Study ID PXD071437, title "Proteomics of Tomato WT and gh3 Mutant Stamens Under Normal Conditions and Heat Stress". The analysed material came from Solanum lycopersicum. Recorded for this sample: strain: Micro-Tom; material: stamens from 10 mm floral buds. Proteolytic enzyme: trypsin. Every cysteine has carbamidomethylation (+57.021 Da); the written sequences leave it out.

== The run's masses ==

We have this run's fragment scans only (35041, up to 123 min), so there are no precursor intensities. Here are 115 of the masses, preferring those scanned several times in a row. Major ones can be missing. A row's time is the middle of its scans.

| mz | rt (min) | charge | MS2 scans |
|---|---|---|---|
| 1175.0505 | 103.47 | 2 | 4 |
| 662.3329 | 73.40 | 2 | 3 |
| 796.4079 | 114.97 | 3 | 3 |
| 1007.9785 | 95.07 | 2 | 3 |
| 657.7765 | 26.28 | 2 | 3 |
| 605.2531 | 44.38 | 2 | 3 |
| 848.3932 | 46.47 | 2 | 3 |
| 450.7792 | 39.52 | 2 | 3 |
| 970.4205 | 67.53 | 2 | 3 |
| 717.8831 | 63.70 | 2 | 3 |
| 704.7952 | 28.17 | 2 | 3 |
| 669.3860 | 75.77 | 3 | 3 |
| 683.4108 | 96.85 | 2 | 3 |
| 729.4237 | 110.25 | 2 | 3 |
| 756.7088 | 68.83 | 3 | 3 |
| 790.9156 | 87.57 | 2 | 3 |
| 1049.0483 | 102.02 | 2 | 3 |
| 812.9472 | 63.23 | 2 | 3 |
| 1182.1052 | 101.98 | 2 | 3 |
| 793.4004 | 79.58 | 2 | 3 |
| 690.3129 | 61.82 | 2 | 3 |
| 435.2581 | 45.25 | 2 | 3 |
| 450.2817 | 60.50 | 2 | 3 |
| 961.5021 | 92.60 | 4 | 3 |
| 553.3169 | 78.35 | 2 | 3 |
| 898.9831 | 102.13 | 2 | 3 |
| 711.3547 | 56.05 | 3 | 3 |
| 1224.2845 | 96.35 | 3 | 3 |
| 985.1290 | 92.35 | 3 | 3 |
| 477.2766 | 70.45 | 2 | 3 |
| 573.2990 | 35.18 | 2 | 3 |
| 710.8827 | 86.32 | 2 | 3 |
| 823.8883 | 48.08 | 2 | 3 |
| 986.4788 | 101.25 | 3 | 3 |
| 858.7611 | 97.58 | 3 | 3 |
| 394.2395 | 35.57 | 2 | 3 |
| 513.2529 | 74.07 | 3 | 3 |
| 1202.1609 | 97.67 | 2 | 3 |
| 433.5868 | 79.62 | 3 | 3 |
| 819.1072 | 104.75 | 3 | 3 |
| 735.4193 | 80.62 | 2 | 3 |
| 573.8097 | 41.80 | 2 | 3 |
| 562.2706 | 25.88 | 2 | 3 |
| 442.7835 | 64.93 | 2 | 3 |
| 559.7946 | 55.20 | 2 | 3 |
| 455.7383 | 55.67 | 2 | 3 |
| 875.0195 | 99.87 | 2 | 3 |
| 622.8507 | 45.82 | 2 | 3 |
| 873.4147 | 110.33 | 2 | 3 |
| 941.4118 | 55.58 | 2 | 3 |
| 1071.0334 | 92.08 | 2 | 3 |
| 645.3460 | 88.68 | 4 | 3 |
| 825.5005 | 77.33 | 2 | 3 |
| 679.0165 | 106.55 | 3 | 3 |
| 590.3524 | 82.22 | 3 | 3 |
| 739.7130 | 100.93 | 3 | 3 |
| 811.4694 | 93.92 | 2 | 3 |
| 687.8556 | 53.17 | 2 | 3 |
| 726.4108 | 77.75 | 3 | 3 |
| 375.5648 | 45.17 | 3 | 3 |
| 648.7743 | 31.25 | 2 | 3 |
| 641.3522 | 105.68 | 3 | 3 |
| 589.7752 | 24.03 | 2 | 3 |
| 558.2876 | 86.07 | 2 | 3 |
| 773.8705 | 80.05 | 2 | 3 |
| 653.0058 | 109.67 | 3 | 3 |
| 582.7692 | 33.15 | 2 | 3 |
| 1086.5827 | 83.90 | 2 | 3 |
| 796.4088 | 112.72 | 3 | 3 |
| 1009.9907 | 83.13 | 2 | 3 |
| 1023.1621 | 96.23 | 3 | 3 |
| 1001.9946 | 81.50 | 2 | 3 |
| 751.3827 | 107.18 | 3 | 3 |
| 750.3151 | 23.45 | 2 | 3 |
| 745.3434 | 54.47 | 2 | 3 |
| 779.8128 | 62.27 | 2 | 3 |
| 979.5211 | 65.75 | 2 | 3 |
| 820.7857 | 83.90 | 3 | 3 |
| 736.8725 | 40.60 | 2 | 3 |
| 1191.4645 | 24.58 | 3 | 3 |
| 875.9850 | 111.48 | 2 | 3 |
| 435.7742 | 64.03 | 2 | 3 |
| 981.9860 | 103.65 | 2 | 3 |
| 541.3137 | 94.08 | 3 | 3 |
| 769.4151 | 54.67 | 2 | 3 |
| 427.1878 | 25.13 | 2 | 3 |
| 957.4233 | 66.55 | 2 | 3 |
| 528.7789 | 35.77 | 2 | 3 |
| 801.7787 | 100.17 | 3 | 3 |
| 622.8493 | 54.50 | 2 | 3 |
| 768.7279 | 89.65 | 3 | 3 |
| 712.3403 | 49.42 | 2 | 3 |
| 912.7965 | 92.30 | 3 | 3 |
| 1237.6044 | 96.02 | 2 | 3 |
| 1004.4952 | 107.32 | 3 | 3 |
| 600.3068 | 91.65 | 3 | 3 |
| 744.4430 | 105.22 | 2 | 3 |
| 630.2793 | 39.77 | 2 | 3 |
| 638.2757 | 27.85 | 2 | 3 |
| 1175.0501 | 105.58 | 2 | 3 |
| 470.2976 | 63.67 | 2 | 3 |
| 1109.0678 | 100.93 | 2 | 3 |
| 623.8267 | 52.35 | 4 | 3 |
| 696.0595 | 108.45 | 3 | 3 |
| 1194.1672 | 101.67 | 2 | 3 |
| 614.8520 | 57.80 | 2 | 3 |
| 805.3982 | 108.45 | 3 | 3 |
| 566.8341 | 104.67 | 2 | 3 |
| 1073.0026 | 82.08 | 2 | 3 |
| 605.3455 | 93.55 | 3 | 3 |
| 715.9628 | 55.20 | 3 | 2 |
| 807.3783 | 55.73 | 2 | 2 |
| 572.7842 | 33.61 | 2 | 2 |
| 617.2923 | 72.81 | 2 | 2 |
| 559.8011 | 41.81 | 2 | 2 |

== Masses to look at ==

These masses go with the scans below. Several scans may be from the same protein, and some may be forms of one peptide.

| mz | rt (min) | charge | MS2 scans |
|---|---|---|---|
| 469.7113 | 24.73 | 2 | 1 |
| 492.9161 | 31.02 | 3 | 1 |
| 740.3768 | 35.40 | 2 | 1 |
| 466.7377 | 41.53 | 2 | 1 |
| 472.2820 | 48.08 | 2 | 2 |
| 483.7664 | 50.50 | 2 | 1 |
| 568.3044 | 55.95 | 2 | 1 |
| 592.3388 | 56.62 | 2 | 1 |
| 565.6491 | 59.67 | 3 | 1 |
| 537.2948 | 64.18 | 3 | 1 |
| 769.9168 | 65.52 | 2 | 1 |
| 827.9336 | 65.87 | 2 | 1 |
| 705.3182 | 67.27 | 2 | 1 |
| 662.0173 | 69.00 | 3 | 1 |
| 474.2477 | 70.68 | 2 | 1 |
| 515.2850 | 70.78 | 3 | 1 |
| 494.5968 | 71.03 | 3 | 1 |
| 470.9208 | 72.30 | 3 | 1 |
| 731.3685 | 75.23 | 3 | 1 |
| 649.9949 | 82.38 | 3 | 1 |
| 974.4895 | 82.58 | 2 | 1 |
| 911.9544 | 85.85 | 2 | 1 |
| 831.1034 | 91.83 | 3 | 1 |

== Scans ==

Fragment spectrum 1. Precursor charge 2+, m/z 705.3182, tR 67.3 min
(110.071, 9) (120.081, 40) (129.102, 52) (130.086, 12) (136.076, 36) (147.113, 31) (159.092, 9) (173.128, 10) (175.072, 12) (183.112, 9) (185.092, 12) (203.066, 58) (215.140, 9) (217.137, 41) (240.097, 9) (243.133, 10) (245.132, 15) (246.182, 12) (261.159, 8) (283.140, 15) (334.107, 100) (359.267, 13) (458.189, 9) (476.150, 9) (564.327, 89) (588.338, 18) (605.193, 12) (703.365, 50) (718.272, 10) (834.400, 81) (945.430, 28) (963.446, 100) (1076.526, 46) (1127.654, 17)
Interpreted peaks: 129.102 y1-H2O+ | 130.086 y1-NH3+ | 147.113 y1+ | 175.072 a2+ | 203.066 b2+ | 215.140 int. LE-CO | 217.137 int. ML-CO | 243.133 int. LE | 245.132 int. ML | 246.182 y2+ | 334.107 b3+ | 359.267 y3+ | 458.189 int. DNDL | 588.338 y5+ | 703.365 y6+ | 834.400 y7+ | 945.430 y8-H2O+ | 963.446 y8+ | 1076.526 y9+
Proposed peptides:
  SDMLEMDNDLVK, very strong

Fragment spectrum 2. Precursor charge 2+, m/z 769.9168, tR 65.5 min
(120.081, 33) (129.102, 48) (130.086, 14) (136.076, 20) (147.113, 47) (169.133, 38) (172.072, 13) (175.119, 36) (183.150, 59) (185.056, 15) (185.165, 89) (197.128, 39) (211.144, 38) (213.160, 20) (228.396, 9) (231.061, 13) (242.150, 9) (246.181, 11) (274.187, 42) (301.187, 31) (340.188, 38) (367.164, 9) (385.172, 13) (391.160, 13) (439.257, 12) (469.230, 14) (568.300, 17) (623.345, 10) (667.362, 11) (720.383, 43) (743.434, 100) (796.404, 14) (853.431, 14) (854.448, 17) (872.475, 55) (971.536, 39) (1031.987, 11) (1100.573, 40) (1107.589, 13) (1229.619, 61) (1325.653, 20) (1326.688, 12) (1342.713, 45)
Interpreted peaks: 129.102 y1-H2O+ | 130.086 y1-NH3+ | 147.113 y1+ | 169.133 a2+ | 183.150 int. PL-CO | 185.165 int. IV-CO | 197.128 b2+ | 211.144 int. PL | 213.160 int. IV | 246.181 y2+ | 340.188 int. PLE | 385.172 int. EPAS | 439.257 b4+ | 469.230 int. PLEE | 568.300 b5+ | 667.362 b6+ | 720.383 y13++ | 743.434 y7+ | 796.404 b7+ | 854.448 y8-H2O+ | 872.475 y8+ | 971.536 y9+ | 1100.573 y10+ | 1229.619 y11+ | 1342.713 y12+
Proposed peptides:
  VPLEEVEPASEIVK, very strong

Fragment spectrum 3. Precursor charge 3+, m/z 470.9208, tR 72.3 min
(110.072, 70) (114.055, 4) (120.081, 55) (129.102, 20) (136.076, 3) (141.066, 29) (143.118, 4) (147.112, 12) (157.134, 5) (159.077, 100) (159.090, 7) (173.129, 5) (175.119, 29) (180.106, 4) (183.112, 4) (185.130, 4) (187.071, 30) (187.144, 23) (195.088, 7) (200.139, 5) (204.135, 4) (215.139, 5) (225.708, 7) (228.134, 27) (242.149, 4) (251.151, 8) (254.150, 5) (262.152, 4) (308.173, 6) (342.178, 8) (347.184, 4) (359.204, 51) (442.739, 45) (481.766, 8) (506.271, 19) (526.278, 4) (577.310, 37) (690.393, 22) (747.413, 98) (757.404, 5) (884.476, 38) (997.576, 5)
Interpreted peaks: 110.072 imm(H) | 120.081 imm(F) | 157.134 int. AL-CO | 159.077 a2+ | 175.119 y1+ | 180.106 y3++ | 185.130 int. AL | 187.071 b2+ | 195.088 int. HG | 200.139 int. LN-CO | 228.134 int. LN | 242.149 int. GLA | 251.151 int. LH | 262.152 y2+ | 308.173 int. LHG | 342.178 y3-NH3+ | 359.204 y3+ | 442.739 y8++ | 506.271 y4+ | 577.310 y5+ | 690.393 y6+ | 747.413 y7+ | 884.476 y8+
Proposed peptides:
  DALNLHGLAFPSR, very strong

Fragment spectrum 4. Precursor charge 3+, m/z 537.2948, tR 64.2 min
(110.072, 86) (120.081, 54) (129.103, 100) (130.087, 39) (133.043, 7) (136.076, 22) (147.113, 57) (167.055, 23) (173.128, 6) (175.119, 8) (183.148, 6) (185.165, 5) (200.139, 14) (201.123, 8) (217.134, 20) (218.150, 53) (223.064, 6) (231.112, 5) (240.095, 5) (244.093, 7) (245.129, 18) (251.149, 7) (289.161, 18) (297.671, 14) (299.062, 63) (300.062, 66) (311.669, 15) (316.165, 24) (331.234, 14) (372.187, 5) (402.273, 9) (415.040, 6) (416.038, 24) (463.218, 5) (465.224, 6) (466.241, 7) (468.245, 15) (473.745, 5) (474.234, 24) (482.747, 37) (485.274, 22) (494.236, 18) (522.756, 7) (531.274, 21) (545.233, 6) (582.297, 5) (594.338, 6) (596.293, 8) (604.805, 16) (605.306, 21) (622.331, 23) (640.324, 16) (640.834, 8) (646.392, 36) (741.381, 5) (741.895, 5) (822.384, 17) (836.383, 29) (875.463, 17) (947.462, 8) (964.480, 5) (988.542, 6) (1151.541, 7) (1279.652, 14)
Interpreted peaks: 110.072 imm(H) | 120.081 imm(F) | 129.103 y1-H2O+ | 130.087 y1-NH3+ | 147.113 y1+ | 200.139 y2-H2O+ | 201.123 y2-NH3+ | 217.134 int. PF-CO | 218.150 y2+ | 244.093 int. GGE | 245.129 int. PF | 251.149 int. IH | 311.669 b6++ | 316.165 int. PFA | 331.234 y3+ | 372.187 b4+ | 402.273 y4+ | 468.245 b5-NH3+ | 473.745 b9-H2O++ | 474.234 b9-NH3++ | 482.747 b9++ | 485.274 b5+ | 522.756 b10-NH3++ | 531.274 b10++ | 594.338 a6+ | 596.293 b11-NH3++ | 604.805 b11++ | 605.306 b6-NH3+ | 622.331 b6+ | 640.324 b12++ | 646.392 y6+ | 741.381 y14++ | 875.463 y8+ | 947.462 b9-NH3+ | 964.480 b9+ | 988.542 y9+ | 1279.652 b12+
Proposed peptides:
  KGGEIHLNDPFAIAK, very strong

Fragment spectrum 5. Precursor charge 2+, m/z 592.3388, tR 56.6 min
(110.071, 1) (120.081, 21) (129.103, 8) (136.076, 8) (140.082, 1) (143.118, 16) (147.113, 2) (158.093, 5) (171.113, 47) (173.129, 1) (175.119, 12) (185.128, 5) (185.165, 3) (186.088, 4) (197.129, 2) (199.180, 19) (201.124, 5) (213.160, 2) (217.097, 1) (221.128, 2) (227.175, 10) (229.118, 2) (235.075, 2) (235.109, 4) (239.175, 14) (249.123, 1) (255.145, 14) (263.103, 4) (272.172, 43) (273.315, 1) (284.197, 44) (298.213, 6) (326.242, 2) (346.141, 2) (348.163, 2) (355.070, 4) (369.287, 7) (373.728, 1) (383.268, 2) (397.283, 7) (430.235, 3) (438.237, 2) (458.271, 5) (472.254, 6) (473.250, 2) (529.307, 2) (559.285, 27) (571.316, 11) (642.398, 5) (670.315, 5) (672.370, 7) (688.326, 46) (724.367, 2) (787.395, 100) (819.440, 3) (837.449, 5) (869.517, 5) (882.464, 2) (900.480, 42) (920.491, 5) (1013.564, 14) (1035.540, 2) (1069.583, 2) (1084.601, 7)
Interpreted peaks: 143.118 a2+ | 158.093 y1-NH3+ | 171.113 b2+ | 175.119 y1+ | 185.128 int. AL | 185.165 int. IV-CO | 199.180 int. LI-CO | 201.124 int. VE-CO | 213.160 int. IV | 227.175 int. LI | 229.118 int. VE | 255.145 y2-NH3+ | 272.172 y2+ | 284.197 b3+ | 298.213 int. ALI | 326.242 int. LIV | 369.287 a4+ | 397.283 b4+ | 472.254 y4+ | 559.285 y5+ | 670.315 y6-H2O+ | 688.326 y6+ | 787.395 y7+ | 882.464 y8-H2O+ | 900.480 y8+ | 1013.564 y9+ | 1084.601 y10+
Proposed peptides:
  VALIVESAEPR, very strong

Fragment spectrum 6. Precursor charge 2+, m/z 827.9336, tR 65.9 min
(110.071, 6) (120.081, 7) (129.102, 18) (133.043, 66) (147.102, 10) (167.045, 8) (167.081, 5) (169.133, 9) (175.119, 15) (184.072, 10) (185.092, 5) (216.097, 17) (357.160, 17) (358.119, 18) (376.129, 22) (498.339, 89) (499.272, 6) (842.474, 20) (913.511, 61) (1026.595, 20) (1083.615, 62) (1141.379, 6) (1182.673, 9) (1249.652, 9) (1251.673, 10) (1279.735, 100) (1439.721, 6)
Interpreted peaks: 133.043 imm(C(cam)) | 175.119 y1+ | 216.097 b2+ | 357.160 int. CPV | 358.119 b3-H2O+ | 376.129 b3+ | 498.339 y4+ | 842.474 y7+ | 913.511 y8+ | 1026.595 y9+ | 1083.615 y10+ | 1182.673 y11+ | 1279.735 y12+
Proposed peptides:
  NTCPVGIATQDPILR, very strong

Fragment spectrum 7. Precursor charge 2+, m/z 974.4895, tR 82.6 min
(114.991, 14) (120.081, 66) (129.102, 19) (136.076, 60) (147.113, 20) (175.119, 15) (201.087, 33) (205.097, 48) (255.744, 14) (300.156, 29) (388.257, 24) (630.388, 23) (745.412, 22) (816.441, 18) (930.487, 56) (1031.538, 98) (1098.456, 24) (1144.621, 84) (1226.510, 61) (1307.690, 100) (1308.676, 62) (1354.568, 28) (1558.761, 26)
Interpreted peaks: 120.081 imm(F) | 129.102 y1-H2O+ | 136.076 imm(Y) | 147.113 y1+ | 205.097 b2+ | 388.257 y3+ | 630.388 y5+ | 745.412 y6+ | 816.441 y7+ | 930.487 y8+ | 1031.538 y9+ | 1144.621 y10+ | 1307.690 y11+
Proposed peptides:
  FGVSSYYLTNADELQIK, very strong

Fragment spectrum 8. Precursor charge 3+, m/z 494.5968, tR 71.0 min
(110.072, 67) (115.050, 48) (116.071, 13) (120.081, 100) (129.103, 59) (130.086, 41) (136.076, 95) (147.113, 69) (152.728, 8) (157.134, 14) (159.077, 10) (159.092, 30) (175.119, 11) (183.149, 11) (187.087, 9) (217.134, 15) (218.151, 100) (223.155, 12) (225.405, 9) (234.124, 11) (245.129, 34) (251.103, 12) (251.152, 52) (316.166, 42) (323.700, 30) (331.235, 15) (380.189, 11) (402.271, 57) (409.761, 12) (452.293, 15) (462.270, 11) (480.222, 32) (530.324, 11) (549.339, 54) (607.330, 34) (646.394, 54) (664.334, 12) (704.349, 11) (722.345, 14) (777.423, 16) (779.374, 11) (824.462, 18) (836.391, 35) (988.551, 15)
Relative to scan 4, this peptide measures about 128.09 Da lighter. Recurring here: scan 4's y1+, y2+, y3+, y4+, y6+ and y9+. Moved by the same mass: that scan's b9+ to 836.391 (b8+ here).
Interpreted peaks: 110.072 imm(H) | 115.050 b2+ | 120.081 imm(F) | 129.103 y1-H2O+ | 130.086 y1-NH3+ | 147.113 y1+ | 217.134 int. PF-CO | 218.151 y2+ | 223.155 int. IH-CO | 245.129 int. PF | 251.152 int. IH | 316.166 int. PFA | 323.700 y6++ | 331.235 y3+ | 402.271 y4+ | 480.222 int. HLND | 549.339 y5+ | 646.394 y6+ | 836.391 b8+ | 988.551 y9+
Proposed peptides:
  GGEIHLNDPFAIAK, very strong

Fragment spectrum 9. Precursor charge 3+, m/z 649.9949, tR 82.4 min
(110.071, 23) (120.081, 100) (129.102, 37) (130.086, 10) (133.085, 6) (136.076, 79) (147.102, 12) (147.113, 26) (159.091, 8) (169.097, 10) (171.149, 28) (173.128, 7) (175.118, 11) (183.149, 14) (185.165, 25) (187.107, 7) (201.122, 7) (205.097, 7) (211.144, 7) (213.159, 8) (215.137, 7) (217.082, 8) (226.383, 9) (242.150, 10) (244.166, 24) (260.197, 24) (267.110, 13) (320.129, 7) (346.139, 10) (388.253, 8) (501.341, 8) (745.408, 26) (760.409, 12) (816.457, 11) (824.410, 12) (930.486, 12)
The same neutral mass as scan 7, at another charge and at about the same time. The peaks in common include scan 7's b2+, y1+, y3+, y6+ and y8+.
Interpreted peaks: 120.081 imm(F) | 129.102 y1-H2O+ | 130.086 y1-NH3+ | 136.076 imm(Y) | 147.113 y1+ | 169.097 int. VS-H2O | 187.107 int. VS | 205.097 b2+ | 215.137 int. LT | 242.150 int. LQ | 260.197 y2+ | 388.253 y3+ | 501.341 y4+ | 745.408 y6+ | 930.486 y8+
Proposed peptides:
  FGVSSYYLTNADELQIK, very strong

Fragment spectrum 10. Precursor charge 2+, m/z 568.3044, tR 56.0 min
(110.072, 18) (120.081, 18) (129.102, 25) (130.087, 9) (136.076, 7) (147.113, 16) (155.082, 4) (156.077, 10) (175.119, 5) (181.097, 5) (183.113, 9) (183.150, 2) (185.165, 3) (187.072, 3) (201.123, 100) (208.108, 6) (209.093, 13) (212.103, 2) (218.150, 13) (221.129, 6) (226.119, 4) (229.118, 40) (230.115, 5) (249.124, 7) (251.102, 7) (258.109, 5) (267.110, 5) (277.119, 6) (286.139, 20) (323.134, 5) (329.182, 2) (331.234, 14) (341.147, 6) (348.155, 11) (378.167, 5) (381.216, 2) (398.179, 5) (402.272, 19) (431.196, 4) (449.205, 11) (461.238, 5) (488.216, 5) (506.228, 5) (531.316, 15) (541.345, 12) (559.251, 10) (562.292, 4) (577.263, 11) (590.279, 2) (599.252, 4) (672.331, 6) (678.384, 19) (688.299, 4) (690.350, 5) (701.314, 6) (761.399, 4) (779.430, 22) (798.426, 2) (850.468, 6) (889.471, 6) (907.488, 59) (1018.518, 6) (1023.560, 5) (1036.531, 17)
Interpreted peaks: 120.081 imm(F) | 129.102 y1-H2O+ | 130.087 y1-NH3+ | 147.113 y1+ | 187.072 int. EG | 201.123 a2+ | 212.103 int. GAT-H2O | 218.150 y2+ | 221.129 int. TF-CO | 229.118 b2+ | 230.115 int. GAT | 249.124 int. TF | 258.109 int. EGA | 277.119 int. FE | 286.139 b3+ | 331.234 y3+ | 348.155 int. FEA | 378.167 int. TFE | 381.216 y7-H2O++ | 402.272 y4+ | 449.205 int. ATFE | 461.238 int. FEAL | 531.316 y5+ | 678.384 y6+ | 779.430 y7+ | 850.468 y8+ | 889.471 y9-H2O+ | 907.488 y9+ | 1018.518 y10-H2O+ | 1036.531 y10+
Proposed peptides:
  VEGATFEALAK, very strong

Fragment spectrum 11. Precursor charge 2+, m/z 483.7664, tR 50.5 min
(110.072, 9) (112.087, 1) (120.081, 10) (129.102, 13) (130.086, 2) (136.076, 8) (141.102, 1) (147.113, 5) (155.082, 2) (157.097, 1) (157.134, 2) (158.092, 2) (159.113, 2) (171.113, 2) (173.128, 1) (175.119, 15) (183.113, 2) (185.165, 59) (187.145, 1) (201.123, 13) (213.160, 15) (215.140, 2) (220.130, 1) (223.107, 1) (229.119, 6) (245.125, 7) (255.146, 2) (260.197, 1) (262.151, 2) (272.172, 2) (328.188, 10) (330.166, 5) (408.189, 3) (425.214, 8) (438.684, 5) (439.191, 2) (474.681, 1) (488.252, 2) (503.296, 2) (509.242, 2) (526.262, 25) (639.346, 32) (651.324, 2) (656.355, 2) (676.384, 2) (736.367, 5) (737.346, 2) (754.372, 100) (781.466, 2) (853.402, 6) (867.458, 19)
Interpreted peaks: 112.087 imm(R-NH3) | 136.076 imm(Y) | 158.092 y1-NH3+ | 175.119 y1+ | 185.165 a2+ | 187.145 int. IT-CO | 201.123 int. LD-CO | 213.160 b2+ | 215.140 int. IT | 229.119 int. LD | 245.125 y2-NH3+ | 262.151 y2+ | 328.188 b3+ | 330.166 int. DIT | 408.189 y3-NH3+ | 425.214 y3+ | 526.262 y4+ | 639.346 y5+ | 736.367 y6-H2O+ | 737.346 y6-NH3+ | 754.372 y6+ | 867.458 y7+
Proposed peptides:
  VLDITYSR, very strong

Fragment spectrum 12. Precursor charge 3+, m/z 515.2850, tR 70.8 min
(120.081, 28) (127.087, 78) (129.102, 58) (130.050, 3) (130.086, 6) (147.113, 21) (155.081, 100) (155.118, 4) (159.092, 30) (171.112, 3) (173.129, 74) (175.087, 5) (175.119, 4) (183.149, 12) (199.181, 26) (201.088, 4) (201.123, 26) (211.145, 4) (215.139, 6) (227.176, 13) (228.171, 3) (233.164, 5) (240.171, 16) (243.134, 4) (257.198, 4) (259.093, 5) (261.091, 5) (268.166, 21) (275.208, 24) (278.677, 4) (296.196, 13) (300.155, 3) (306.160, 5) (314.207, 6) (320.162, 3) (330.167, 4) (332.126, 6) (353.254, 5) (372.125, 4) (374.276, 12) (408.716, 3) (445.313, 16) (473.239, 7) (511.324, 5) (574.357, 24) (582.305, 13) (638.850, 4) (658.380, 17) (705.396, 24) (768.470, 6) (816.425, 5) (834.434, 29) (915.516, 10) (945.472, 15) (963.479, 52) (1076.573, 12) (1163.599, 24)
Interpreted peaks: 127.087 a2+ | 129.102 y1-H2O+ | 130.086 y1-NH3+ | 147.113 y1+ | 155.081 b2+ | 171.112 int. AV | 173.129 int. LS-CO | 183.149 int. PL-CO | 199.181 int. LL-CO | 201.088 int. EA | 201.123 int. LS | 211.145 int. PL | 215.139 int. IE-CO | 227.176 int. LL | 228.171 int. VK | 240.171 a3+ | 243.134 int. IE | 257.198 y2-H2O+ | 259.093 int. EE | 261.091 int. EM | 268.166 b3+ | 275.208 y2+ | 278.677 y5-H2O++ | 296.196 int. LLS-H2O | 300.155 int. EAV | 314.207 int. LLS | 330.167 int. SIE | 332.126 int. MEA | 374.276 y3+ | 408.716 y7-H2O++ | 445.313 y4+ | 473.239 y8-H2O++ | 574.357 y5+ | 582.305 y10++ | 638.850 y11++ | 705.396 y6+ | 816.425 y7-H2O+ | 834.434 y7+ | 945.472 y8-H2O+ | 963.479 y8+ | 1076.573 y9+ | 1163.599 y10+
Proposed peptides:
  GPLLSIEEMEAVKK, very strong

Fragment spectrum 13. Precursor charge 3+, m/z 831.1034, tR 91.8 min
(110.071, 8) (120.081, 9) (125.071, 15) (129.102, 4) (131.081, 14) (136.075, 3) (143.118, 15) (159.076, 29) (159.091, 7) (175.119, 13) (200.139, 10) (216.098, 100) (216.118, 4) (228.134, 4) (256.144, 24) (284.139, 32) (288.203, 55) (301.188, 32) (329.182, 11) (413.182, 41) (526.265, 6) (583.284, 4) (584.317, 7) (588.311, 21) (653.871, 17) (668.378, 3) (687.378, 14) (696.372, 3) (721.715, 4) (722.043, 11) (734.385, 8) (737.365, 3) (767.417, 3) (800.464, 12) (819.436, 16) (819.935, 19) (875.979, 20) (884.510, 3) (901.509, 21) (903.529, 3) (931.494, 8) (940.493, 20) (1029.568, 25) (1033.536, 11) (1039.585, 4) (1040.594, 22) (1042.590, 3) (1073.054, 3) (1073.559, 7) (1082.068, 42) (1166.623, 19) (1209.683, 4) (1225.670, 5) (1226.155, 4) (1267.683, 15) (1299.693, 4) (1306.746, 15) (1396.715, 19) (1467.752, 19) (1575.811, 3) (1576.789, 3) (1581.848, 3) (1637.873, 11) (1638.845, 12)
Interpreted peaks: 110.071 imm(H) | 131.081 a2+ | 159.076 b2+ | 159.091 imm(W) | 175.119 y1+ | 216.098 b3+ | 256.144 int. PW-CO | 284.139 int. PW | 288.203 y2+ | 301.188 a4+ | 329.182 b4+ | 413.182 int. PWE | 526.265 int. LPWE | 583.284 int. PWELG | 588.311 y5+ | 687.378 y6+ | 696.372 int. PWELGL | 734.385 y13++ | 800.464 y7+ | 819.436 y15++ | 819.935 y15++ M+1 | 875.979 y16++ | 901.509 y8+ | 931.494 y17-H2O++ | 940.493 y17++ | 1029.568 y9+ | 1033.536 y18++ | 1073.054 y19-H2O++ | 1073.559 y19-NH3++ | 1082.068 y19++ | 1166.623 y10+ | 1267.683 y11+ | 1396.715 y12+ | 1467.752 y13+ | 1637.873 y15+
Proposed peptides:
  SAGLPWELGLAETHQTLVANDLR, very strong

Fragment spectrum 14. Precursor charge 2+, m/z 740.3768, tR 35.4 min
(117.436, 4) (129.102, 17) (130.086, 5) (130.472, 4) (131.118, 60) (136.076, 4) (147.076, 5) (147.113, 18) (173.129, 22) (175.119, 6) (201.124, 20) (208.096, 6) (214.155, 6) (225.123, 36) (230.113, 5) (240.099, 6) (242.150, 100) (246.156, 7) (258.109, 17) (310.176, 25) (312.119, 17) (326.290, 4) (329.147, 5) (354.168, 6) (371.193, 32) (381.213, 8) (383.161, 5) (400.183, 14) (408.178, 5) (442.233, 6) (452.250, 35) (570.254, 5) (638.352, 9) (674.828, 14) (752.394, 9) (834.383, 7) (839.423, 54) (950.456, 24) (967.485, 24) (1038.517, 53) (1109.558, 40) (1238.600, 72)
Interpreted peaks: 129.102 y1-H2O+ | 130.086 y1-NH3+ | 136.076 imm(Y) | 147.113 y1+ | 214.155 a2+ | 225.123 b2-NH3+ | 230.113 int. QE-CO | 240.099 int. QE-H2O | 242.150 b2+ | 258.109 int. QE | 310.176 y2+ | 329.147 int. QEA | 354.168 b3-NH3+ | 371.193 b3+ | 381.213 y3+ | 400.183 int. QEAA | 442.233 b4+ | 452.250 y4+ | 638.352 y6+ | 674.828 y13-H2O++ | 752.394 y7+ | 839.423 y8+ | 950.456 y9-NH3+ | 967.485 y9+ | 1038.517 y10+ | 1109.558 y11+ | 1238.600 y12+
Proposed peptides:
  LQEAAQSNSVAAYK, very strong

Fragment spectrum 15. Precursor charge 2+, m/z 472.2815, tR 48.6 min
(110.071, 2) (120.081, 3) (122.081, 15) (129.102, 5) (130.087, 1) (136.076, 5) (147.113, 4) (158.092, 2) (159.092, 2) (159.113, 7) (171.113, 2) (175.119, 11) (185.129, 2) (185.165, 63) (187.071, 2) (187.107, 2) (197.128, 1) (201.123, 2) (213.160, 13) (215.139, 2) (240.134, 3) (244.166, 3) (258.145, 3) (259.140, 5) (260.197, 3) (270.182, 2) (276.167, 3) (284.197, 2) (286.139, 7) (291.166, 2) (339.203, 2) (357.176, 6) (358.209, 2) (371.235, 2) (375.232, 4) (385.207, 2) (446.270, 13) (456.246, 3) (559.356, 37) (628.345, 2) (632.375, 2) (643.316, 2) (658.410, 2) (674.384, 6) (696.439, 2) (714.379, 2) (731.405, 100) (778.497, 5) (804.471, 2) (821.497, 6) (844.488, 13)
Interpreted peaks: 158.092 y1-NH3+ | 171.113 int. IG | 175.119 y1+ | 185.129 int. IA | 185.165 a2+ | 201.123 int. VT | 213.160 b2+ | 259.140 y2-NH3+ | 270.182 b3+ | 276.167 y2+ | 284.197 int. IAV | 286.139 int. IGD | 357.176 int. GDIA | 358.209 y3-NH3+ | 375.232 y3+ | 385.207 b4+ | 446.270 y4+ | 559.356 y5+ | 674.384 y6+ | 714.379 y7-NH3+ | 731.405 y7+ | 844.488 y8+
Proposed peptides:
  VIGDIAVTR, very strong

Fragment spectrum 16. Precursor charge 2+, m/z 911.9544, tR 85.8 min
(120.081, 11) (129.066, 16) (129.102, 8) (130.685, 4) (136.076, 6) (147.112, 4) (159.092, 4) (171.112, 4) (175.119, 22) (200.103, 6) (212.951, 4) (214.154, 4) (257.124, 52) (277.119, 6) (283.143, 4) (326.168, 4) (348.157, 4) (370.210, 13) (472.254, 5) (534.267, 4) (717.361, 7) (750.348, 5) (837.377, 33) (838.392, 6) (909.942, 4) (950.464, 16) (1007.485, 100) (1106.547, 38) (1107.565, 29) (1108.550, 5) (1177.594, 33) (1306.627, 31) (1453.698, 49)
Interpreted peaks: 120.081 imm(F) | 129.066 b2+ | 171.112 int. AV | 175.119 y1+ | 200.103 int. AQ | 257.124 b3+ | 277.119 int. FE | 348.157 int. FEA | 370.210 b4+ | 534.267 y4+ | 717.361 b7+ | 750.348 y6+ | 837.377 y7+ | 950.464 y8+ | 1007.485 y9+ | 1106.547 y10+ | 1177.594 y11+ | 1306.627 y12+ | 1453.698 y13+
Proposed peptides:
  GAQIFEAVGLSSEVMER, very strong

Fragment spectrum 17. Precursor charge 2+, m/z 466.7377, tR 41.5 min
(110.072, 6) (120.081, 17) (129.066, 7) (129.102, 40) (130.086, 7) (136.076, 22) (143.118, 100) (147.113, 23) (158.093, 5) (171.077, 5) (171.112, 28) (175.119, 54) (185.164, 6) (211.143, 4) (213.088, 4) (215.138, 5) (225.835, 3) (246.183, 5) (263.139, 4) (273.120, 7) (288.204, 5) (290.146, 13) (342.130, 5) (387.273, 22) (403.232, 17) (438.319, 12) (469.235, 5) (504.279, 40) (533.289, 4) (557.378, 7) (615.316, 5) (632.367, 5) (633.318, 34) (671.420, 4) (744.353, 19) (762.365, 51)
Interpreted peaks: 143.118 a2+ | 158.093 y1-NH3+ | 171.112 b2+ | 175.119 y1+ | 215.138 int. TL | 273.120 y2-NH3+ | 290.146 y2+ | 403.232 y3+ | 504.279 y4+ | 615.316 y5-H2O+ | 633.318 y5+ | 744.353 y6-H2O+ | 762.365 y6+
Proposed peptides:
  GLEETLDR, very strong

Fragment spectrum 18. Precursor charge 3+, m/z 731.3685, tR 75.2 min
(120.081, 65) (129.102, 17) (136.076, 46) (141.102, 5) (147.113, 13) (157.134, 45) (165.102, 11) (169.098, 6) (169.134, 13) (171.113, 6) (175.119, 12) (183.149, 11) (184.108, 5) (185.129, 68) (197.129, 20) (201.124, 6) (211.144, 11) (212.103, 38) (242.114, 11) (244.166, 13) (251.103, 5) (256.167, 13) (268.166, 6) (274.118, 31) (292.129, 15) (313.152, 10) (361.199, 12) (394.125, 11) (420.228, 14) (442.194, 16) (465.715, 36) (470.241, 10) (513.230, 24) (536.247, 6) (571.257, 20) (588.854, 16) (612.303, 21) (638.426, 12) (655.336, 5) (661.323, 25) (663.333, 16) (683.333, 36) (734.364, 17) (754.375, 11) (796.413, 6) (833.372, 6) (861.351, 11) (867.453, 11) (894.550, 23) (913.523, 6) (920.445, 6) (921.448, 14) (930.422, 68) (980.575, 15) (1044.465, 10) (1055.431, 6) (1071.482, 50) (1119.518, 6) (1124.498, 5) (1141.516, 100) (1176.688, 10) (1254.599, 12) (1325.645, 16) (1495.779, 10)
Interpreted peaks: 136.076 imm(Y) | 141.102 int. AP-CO | 157.134 a2+ | 169.098 int. AP | 171.113 int. AV | 175.119 y1+ | 183.149 int. LP-CO | 184.108 int. PN-CO | 185.129 b2+ | 211.144 int. LP | 212.103 int. PN | 242.114 int. PGS | 256.167 b3+ | 313.152 int. APGS | 361.199 y2+ | 442.194 int. PGSAE | 465.715 y7++ | 513.230 int. PGSAEA | 571.257 y9++ | 661.323 y4+ | 663.333 y11++ | 833.372 y6+ | 867.453 b10+ | 920.445 y17++ | 930.422 y7+ | 1044.465 y8+ | 1124.498 y9-NH3+ | 1141.516 y9+ | 1254.599 y10+ | 1325.645 y11+
Proposed peptides:
  ALAPGSAEAVALPNPGDYHWR, very strong

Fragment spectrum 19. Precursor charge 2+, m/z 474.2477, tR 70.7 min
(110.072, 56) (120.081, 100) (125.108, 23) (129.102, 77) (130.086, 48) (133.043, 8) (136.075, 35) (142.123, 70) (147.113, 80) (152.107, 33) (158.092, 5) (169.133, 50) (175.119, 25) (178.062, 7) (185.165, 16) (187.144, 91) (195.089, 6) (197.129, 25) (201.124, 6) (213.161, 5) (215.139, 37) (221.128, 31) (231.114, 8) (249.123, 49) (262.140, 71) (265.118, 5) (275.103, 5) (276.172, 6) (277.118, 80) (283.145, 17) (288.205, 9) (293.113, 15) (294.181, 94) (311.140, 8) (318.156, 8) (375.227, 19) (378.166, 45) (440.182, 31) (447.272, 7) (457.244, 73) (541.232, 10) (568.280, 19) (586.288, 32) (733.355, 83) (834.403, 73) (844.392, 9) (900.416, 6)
Interpreted peaks: 120.081 imm(F) | 129.102 y1-H2O+ | 130.086 y1-NH3+ | 136.075 imm(Y) | 147.113 y1+ | 187.144 a2+ | 197.129 b2-H2O+ | 215.139 b2+ | 221.128 int. TF-CO | 231.114 int. TF-H2O | 249.123 int. TF | 265.118 int. EY-CO | 275.103 int. EY-H2O | 276.172 y2-H2O+ | 277.118 int. FE | 283.145 int. YF-CO | 293.113 int. EY | 294.181 y2+ | 311.140 int. YF | 378.166 int. TFE | 440.182 int. FEY | 457.244 y3+ | 541.232 int. TFEY | 568.280 y4-H2O+ | 586.288 y4+ | 733.355 y5+ | 834.403 y6+
Proposed peptides:
  LTFEYFK, very strong

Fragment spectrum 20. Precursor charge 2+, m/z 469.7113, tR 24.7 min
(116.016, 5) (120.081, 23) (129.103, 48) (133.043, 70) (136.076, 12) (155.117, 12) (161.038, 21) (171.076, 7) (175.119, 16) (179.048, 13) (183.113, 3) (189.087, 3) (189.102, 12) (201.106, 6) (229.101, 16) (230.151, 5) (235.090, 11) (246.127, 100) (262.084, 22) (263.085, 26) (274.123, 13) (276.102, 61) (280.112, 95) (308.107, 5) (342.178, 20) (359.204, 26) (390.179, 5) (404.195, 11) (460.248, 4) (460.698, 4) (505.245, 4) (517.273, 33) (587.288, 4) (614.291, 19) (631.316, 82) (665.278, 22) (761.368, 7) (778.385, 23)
Interpreted peaks: 120.081 imm(F) | 133.043 a1+ | 175.119 y1+ | 280.112 a2+ | 308.107 b2+ | 342.178 y3-NH3+ | 359.204 y3+ | 460.248 y4+ | 517.273 y5+ | 614.291 y6-NH3+ | 631.316 y6+ | 778.385 y7+
Proposed peptides:
  CFNGTPSR, very strong

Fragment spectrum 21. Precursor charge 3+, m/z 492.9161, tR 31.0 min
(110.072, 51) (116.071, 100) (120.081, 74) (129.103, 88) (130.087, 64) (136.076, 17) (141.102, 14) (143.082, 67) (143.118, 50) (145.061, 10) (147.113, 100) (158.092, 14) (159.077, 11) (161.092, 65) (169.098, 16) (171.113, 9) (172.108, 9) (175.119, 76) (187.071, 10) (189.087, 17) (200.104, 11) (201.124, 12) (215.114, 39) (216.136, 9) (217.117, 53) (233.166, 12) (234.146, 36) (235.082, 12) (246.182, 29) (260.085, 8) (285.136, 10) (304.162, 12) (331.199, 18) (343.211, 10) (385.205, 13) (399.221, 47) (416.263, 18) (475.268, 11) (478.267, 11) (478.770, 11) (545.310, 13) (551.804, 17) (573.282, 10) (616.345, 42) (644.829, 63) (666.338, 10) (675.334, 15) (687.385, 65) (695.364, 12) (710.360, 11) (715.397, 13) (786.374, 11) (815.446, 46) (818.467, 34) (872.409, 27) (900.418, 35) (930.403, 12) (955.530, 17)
Interpreted peaks: 110.072 imm(H) | 120.081 imm(F) | 129.103 y1-H2O+ | 130.087 y1-NH3+ | 147.113 y1+ | 161.092 a2+ | 189.087 b2+ | 246.182 y2+ | 478.267 y8++ | 478.770 y8++ M+1 | 551.804 y9++ | 644.829 y11++ | 695.364 y12++ | 818.467 y7+ | 955.530 y8+
Proposed peptides:
  STGEFHSKDELVK, very strong

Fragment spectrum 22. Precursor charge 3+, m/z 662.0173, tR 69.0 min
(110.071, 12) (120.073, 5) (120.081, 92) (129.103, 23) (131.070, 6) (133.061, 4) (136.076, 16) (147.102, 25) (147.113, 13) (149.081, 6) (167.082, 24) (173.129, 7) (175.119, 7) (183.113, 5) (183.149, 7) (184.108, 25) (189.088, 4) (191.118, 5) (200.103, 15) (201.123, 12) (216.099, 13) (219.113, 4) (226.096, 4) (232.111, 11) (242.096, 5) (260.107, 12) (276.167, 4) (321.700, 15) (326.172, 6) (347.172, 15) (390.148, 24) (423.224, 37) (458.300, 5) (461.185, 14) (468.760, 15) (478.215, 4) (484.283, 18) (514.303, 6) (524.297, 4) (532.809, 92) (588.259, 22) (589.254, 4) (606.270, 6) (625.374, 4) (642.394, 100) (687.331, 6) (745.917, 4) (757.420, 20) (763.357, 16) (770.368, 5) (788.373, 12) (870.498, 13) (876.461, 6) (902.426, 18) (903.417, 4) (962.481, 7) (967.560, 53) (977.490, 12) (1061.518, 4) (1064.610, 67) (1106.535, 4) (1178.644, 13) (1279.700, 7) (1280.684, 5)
Interpreted peaks: 120.081 imm(F) | 129.103 y1-H2O+ | 147.113 y1+ | 173.129 int. VT-CO | 183.113 int. VT-H2O | 191.118 int. FA-CO | 200.103 int. AQ | 201.123 int. VT | 216.099 int. TN | 219.113 int. FA | 232.111 a2+ | 242.096 b2-H2O+ | 260.107 b2+ | 321.700 y5++ | 326.172 int. PID | 347.172 int. FAQ | 390.148 b3-NH3+ | 423.224 int. PPID | 461.185 b4-NH3+ | 478.215 b4+ | 484.283 y8++ | 524.297 y9-NH3++ | 532.809 y9++ | 588.259 b5-H2O+ | 606.270 b5+ | 642.394 y5+ | 687.331 b6-H2O+ | 757.420 y6+ | 788.373 b7-H2O+ | 870.498 y7+ | 902.426 b8-H2O+ | 967.560 y8+ | 1064.610 y9+ | 1178.644 y10+ | 1279.700 y11+
Proposed peptides:
  QMFAQVTNPPIDPIREK, very strong

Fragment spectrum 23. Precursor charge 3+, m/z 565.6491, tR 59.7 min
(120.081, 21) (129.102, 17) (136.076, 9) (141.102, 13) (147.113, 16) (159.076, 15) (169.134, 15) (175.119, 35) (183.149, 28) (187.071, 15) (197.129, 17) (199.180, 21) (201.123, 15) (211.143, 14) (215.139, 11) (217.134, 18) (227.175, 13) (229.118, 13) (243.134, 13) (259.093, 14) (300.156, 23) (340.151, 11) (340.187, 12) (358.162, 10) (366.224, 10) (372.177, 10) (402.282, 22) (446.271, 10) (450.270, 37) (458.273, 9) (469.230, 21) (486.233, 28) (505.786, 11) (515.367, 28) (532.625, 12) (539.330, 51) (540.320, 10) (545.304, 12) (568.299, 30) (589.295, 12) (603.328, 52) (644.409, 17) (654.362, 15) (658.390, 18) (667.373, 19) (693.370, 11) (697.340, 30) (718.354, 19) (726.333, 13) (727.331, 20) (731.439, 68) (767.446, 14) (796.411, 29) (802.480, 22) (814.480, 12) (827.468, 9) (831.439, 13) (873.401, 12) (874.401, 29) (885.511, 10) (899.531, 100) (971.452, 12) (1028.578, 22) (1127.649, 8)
Relative to scan 2, this peptide measures about 156.11 Da heavier. The peaks in common include that scan's b2+, b5+, b6+ and b7+. Shifted by that mass: scan 2's y2+ to 402.282 (y3+ here), y7+ to 899.531 (y8+ here), y8+ to 1028.578 (y9+ here), y9+ to 1127.649 (y10+ here).
Interpreted peaks: 169.134 a2+ | 175.119 y1+ | 197.129 b2+ | 340.151 int. EEV-H2O | 340.187 int. PLE | 358.162 int. EEV | 366.224 y6++ | 372.177 int. LEE | 402.282 y3+ | 450.270 y8++ | 469.230 int. PLEE | 505.786 y9-H2O++ | 515.367 y4+ | 532.625 y14+++ | 568.299 b5+ | 644.409 y5+ | 667.373 b6+ | 693.370 y12++ | 697.340 int. PLEEVE | 731.439 y6+ | 796.411 b7+ | 802.480 y7+ | 899.531 y8+ | 1028.578 y9+ | 1127.649 y10+
Proposed peptides:
  VPLEEVEPASEIVKR, very strong

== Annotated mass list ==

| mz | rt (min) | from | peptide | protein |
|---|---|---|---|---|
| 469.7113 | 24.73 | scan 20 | CFNGTPSR | glutamate synthase (NADH) (A0A3Q7FKX4) |
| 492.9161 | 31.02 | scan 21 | STGEFHSKDELVK | glutamate synthase (NADH) (A0A3Q7FKX4) |
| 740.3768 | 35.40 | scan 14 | LQEAAQSNSVAAYK | glutamate synthase (NADH) (A0A3Q7FKX4) |
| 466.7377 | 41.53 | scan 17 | GLEETLDR | glutamate synthase (NADH) (A0A3Q7FKX4) |
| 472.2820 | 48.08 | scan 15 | VIGDIAVTR | glutamate synthase (NADH) (A0A3Q7FKX4) |
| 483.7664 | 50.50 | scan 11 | VLDITYSR | glutamate synthase (NADH) (A0A3Q7FKX4) |
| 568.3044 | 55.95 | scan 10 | VEGATFEALAK | glutamate synthase (NADH) (A0A3Q7FKX4) |
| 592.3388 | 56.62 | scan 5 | VALIVESAEPR | glutamate synthase (NADH) (A0A3Q7FKX4) |
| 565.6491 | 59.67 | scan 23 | VPLEEVEPASEIVKR | glutamate synthase (NADH) (A0A3Q7FKX4) |
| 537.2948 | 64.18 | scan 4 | KGGEIHLNDPFAIAK | glutamate synthase (NADH) (A0A3Q7FKX4) |
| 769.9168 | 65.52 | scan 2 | VPLEEVEPASEIVK | glutamate synthase (NADH) (A0A3Q7FKX4) |
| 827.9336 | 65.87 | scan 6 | NTCPVGIATQDPILR | glutamate synthase (NADH) (A0A3Q7FKX4) |
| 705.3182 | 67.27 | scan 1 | SDMLEMDNDLVK | glutamate synthase (NADH) (A0A3Q7FKX4) |
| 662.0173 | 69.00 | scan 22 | QMFAQVTNPPIDPIREK | glutamate synthase (NADH) (A0A3Q7FKX4) |
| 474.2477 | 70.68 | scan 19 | LTFEYFK | glutamate synthase (NADH) (A0A3Q7FKX4) |
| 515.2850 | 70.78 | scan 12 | GPLLSIEEMEAVKK | glutamate synthase (NADH) (A0A3Q7FKX4) |
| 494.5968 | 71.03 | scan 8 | GGEIHLNDPFAIAK | glutamate synthase (NADH) (A0A3Q7FKX4) |
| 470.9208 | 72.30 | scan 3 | DALNLHGLAFPSR | glutamate synthase (NADH) (A0A3Q7FKX4) |
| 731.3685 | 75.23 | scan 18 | ALAPGSAEAVALPNPGDYHWR | glutamate synthase (NADH) (A0A3Q7FKX4) |
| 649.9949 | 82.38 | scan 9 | FGVSSYYLTNADELQIK | glutamate synthase (NADH) (A0A3Q7FKX4) |
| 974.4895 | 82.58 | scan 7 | FGVSSYYLTNADELQIK | glutamate synthase (NADH) (A0A3Q7FKX4) |
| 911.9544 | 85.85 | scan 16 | GAQIFEAVGLSSEVMER | glutamate synthase (NADH) (A0A3Q7FKX4) |
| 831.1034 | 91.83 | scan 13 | SAGLPWELGLAETHQTLVANDLR | glutamate synthase (NADH) (A0A3Q7FKX4) |

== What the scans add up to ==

- Scans 1, 2, 3, 4, 5, 6, 7, 8, 9, 10, 11, 12, 13, 14, 15, 16, 17, 18, 19, 20, 21, 22 and 23: 22 peptides of glutamate synthase (NADH) (LOC101254281, A0A3Q7FKX4). These scans cover residues 638-661, 691-704, 714-721, 727-734, 786-796, 834-846, 873-971, 999-1013, 1078-1094, 1112-1120, 1203-1225, 1274-1288 and 1328-1339 of its 2210 residues.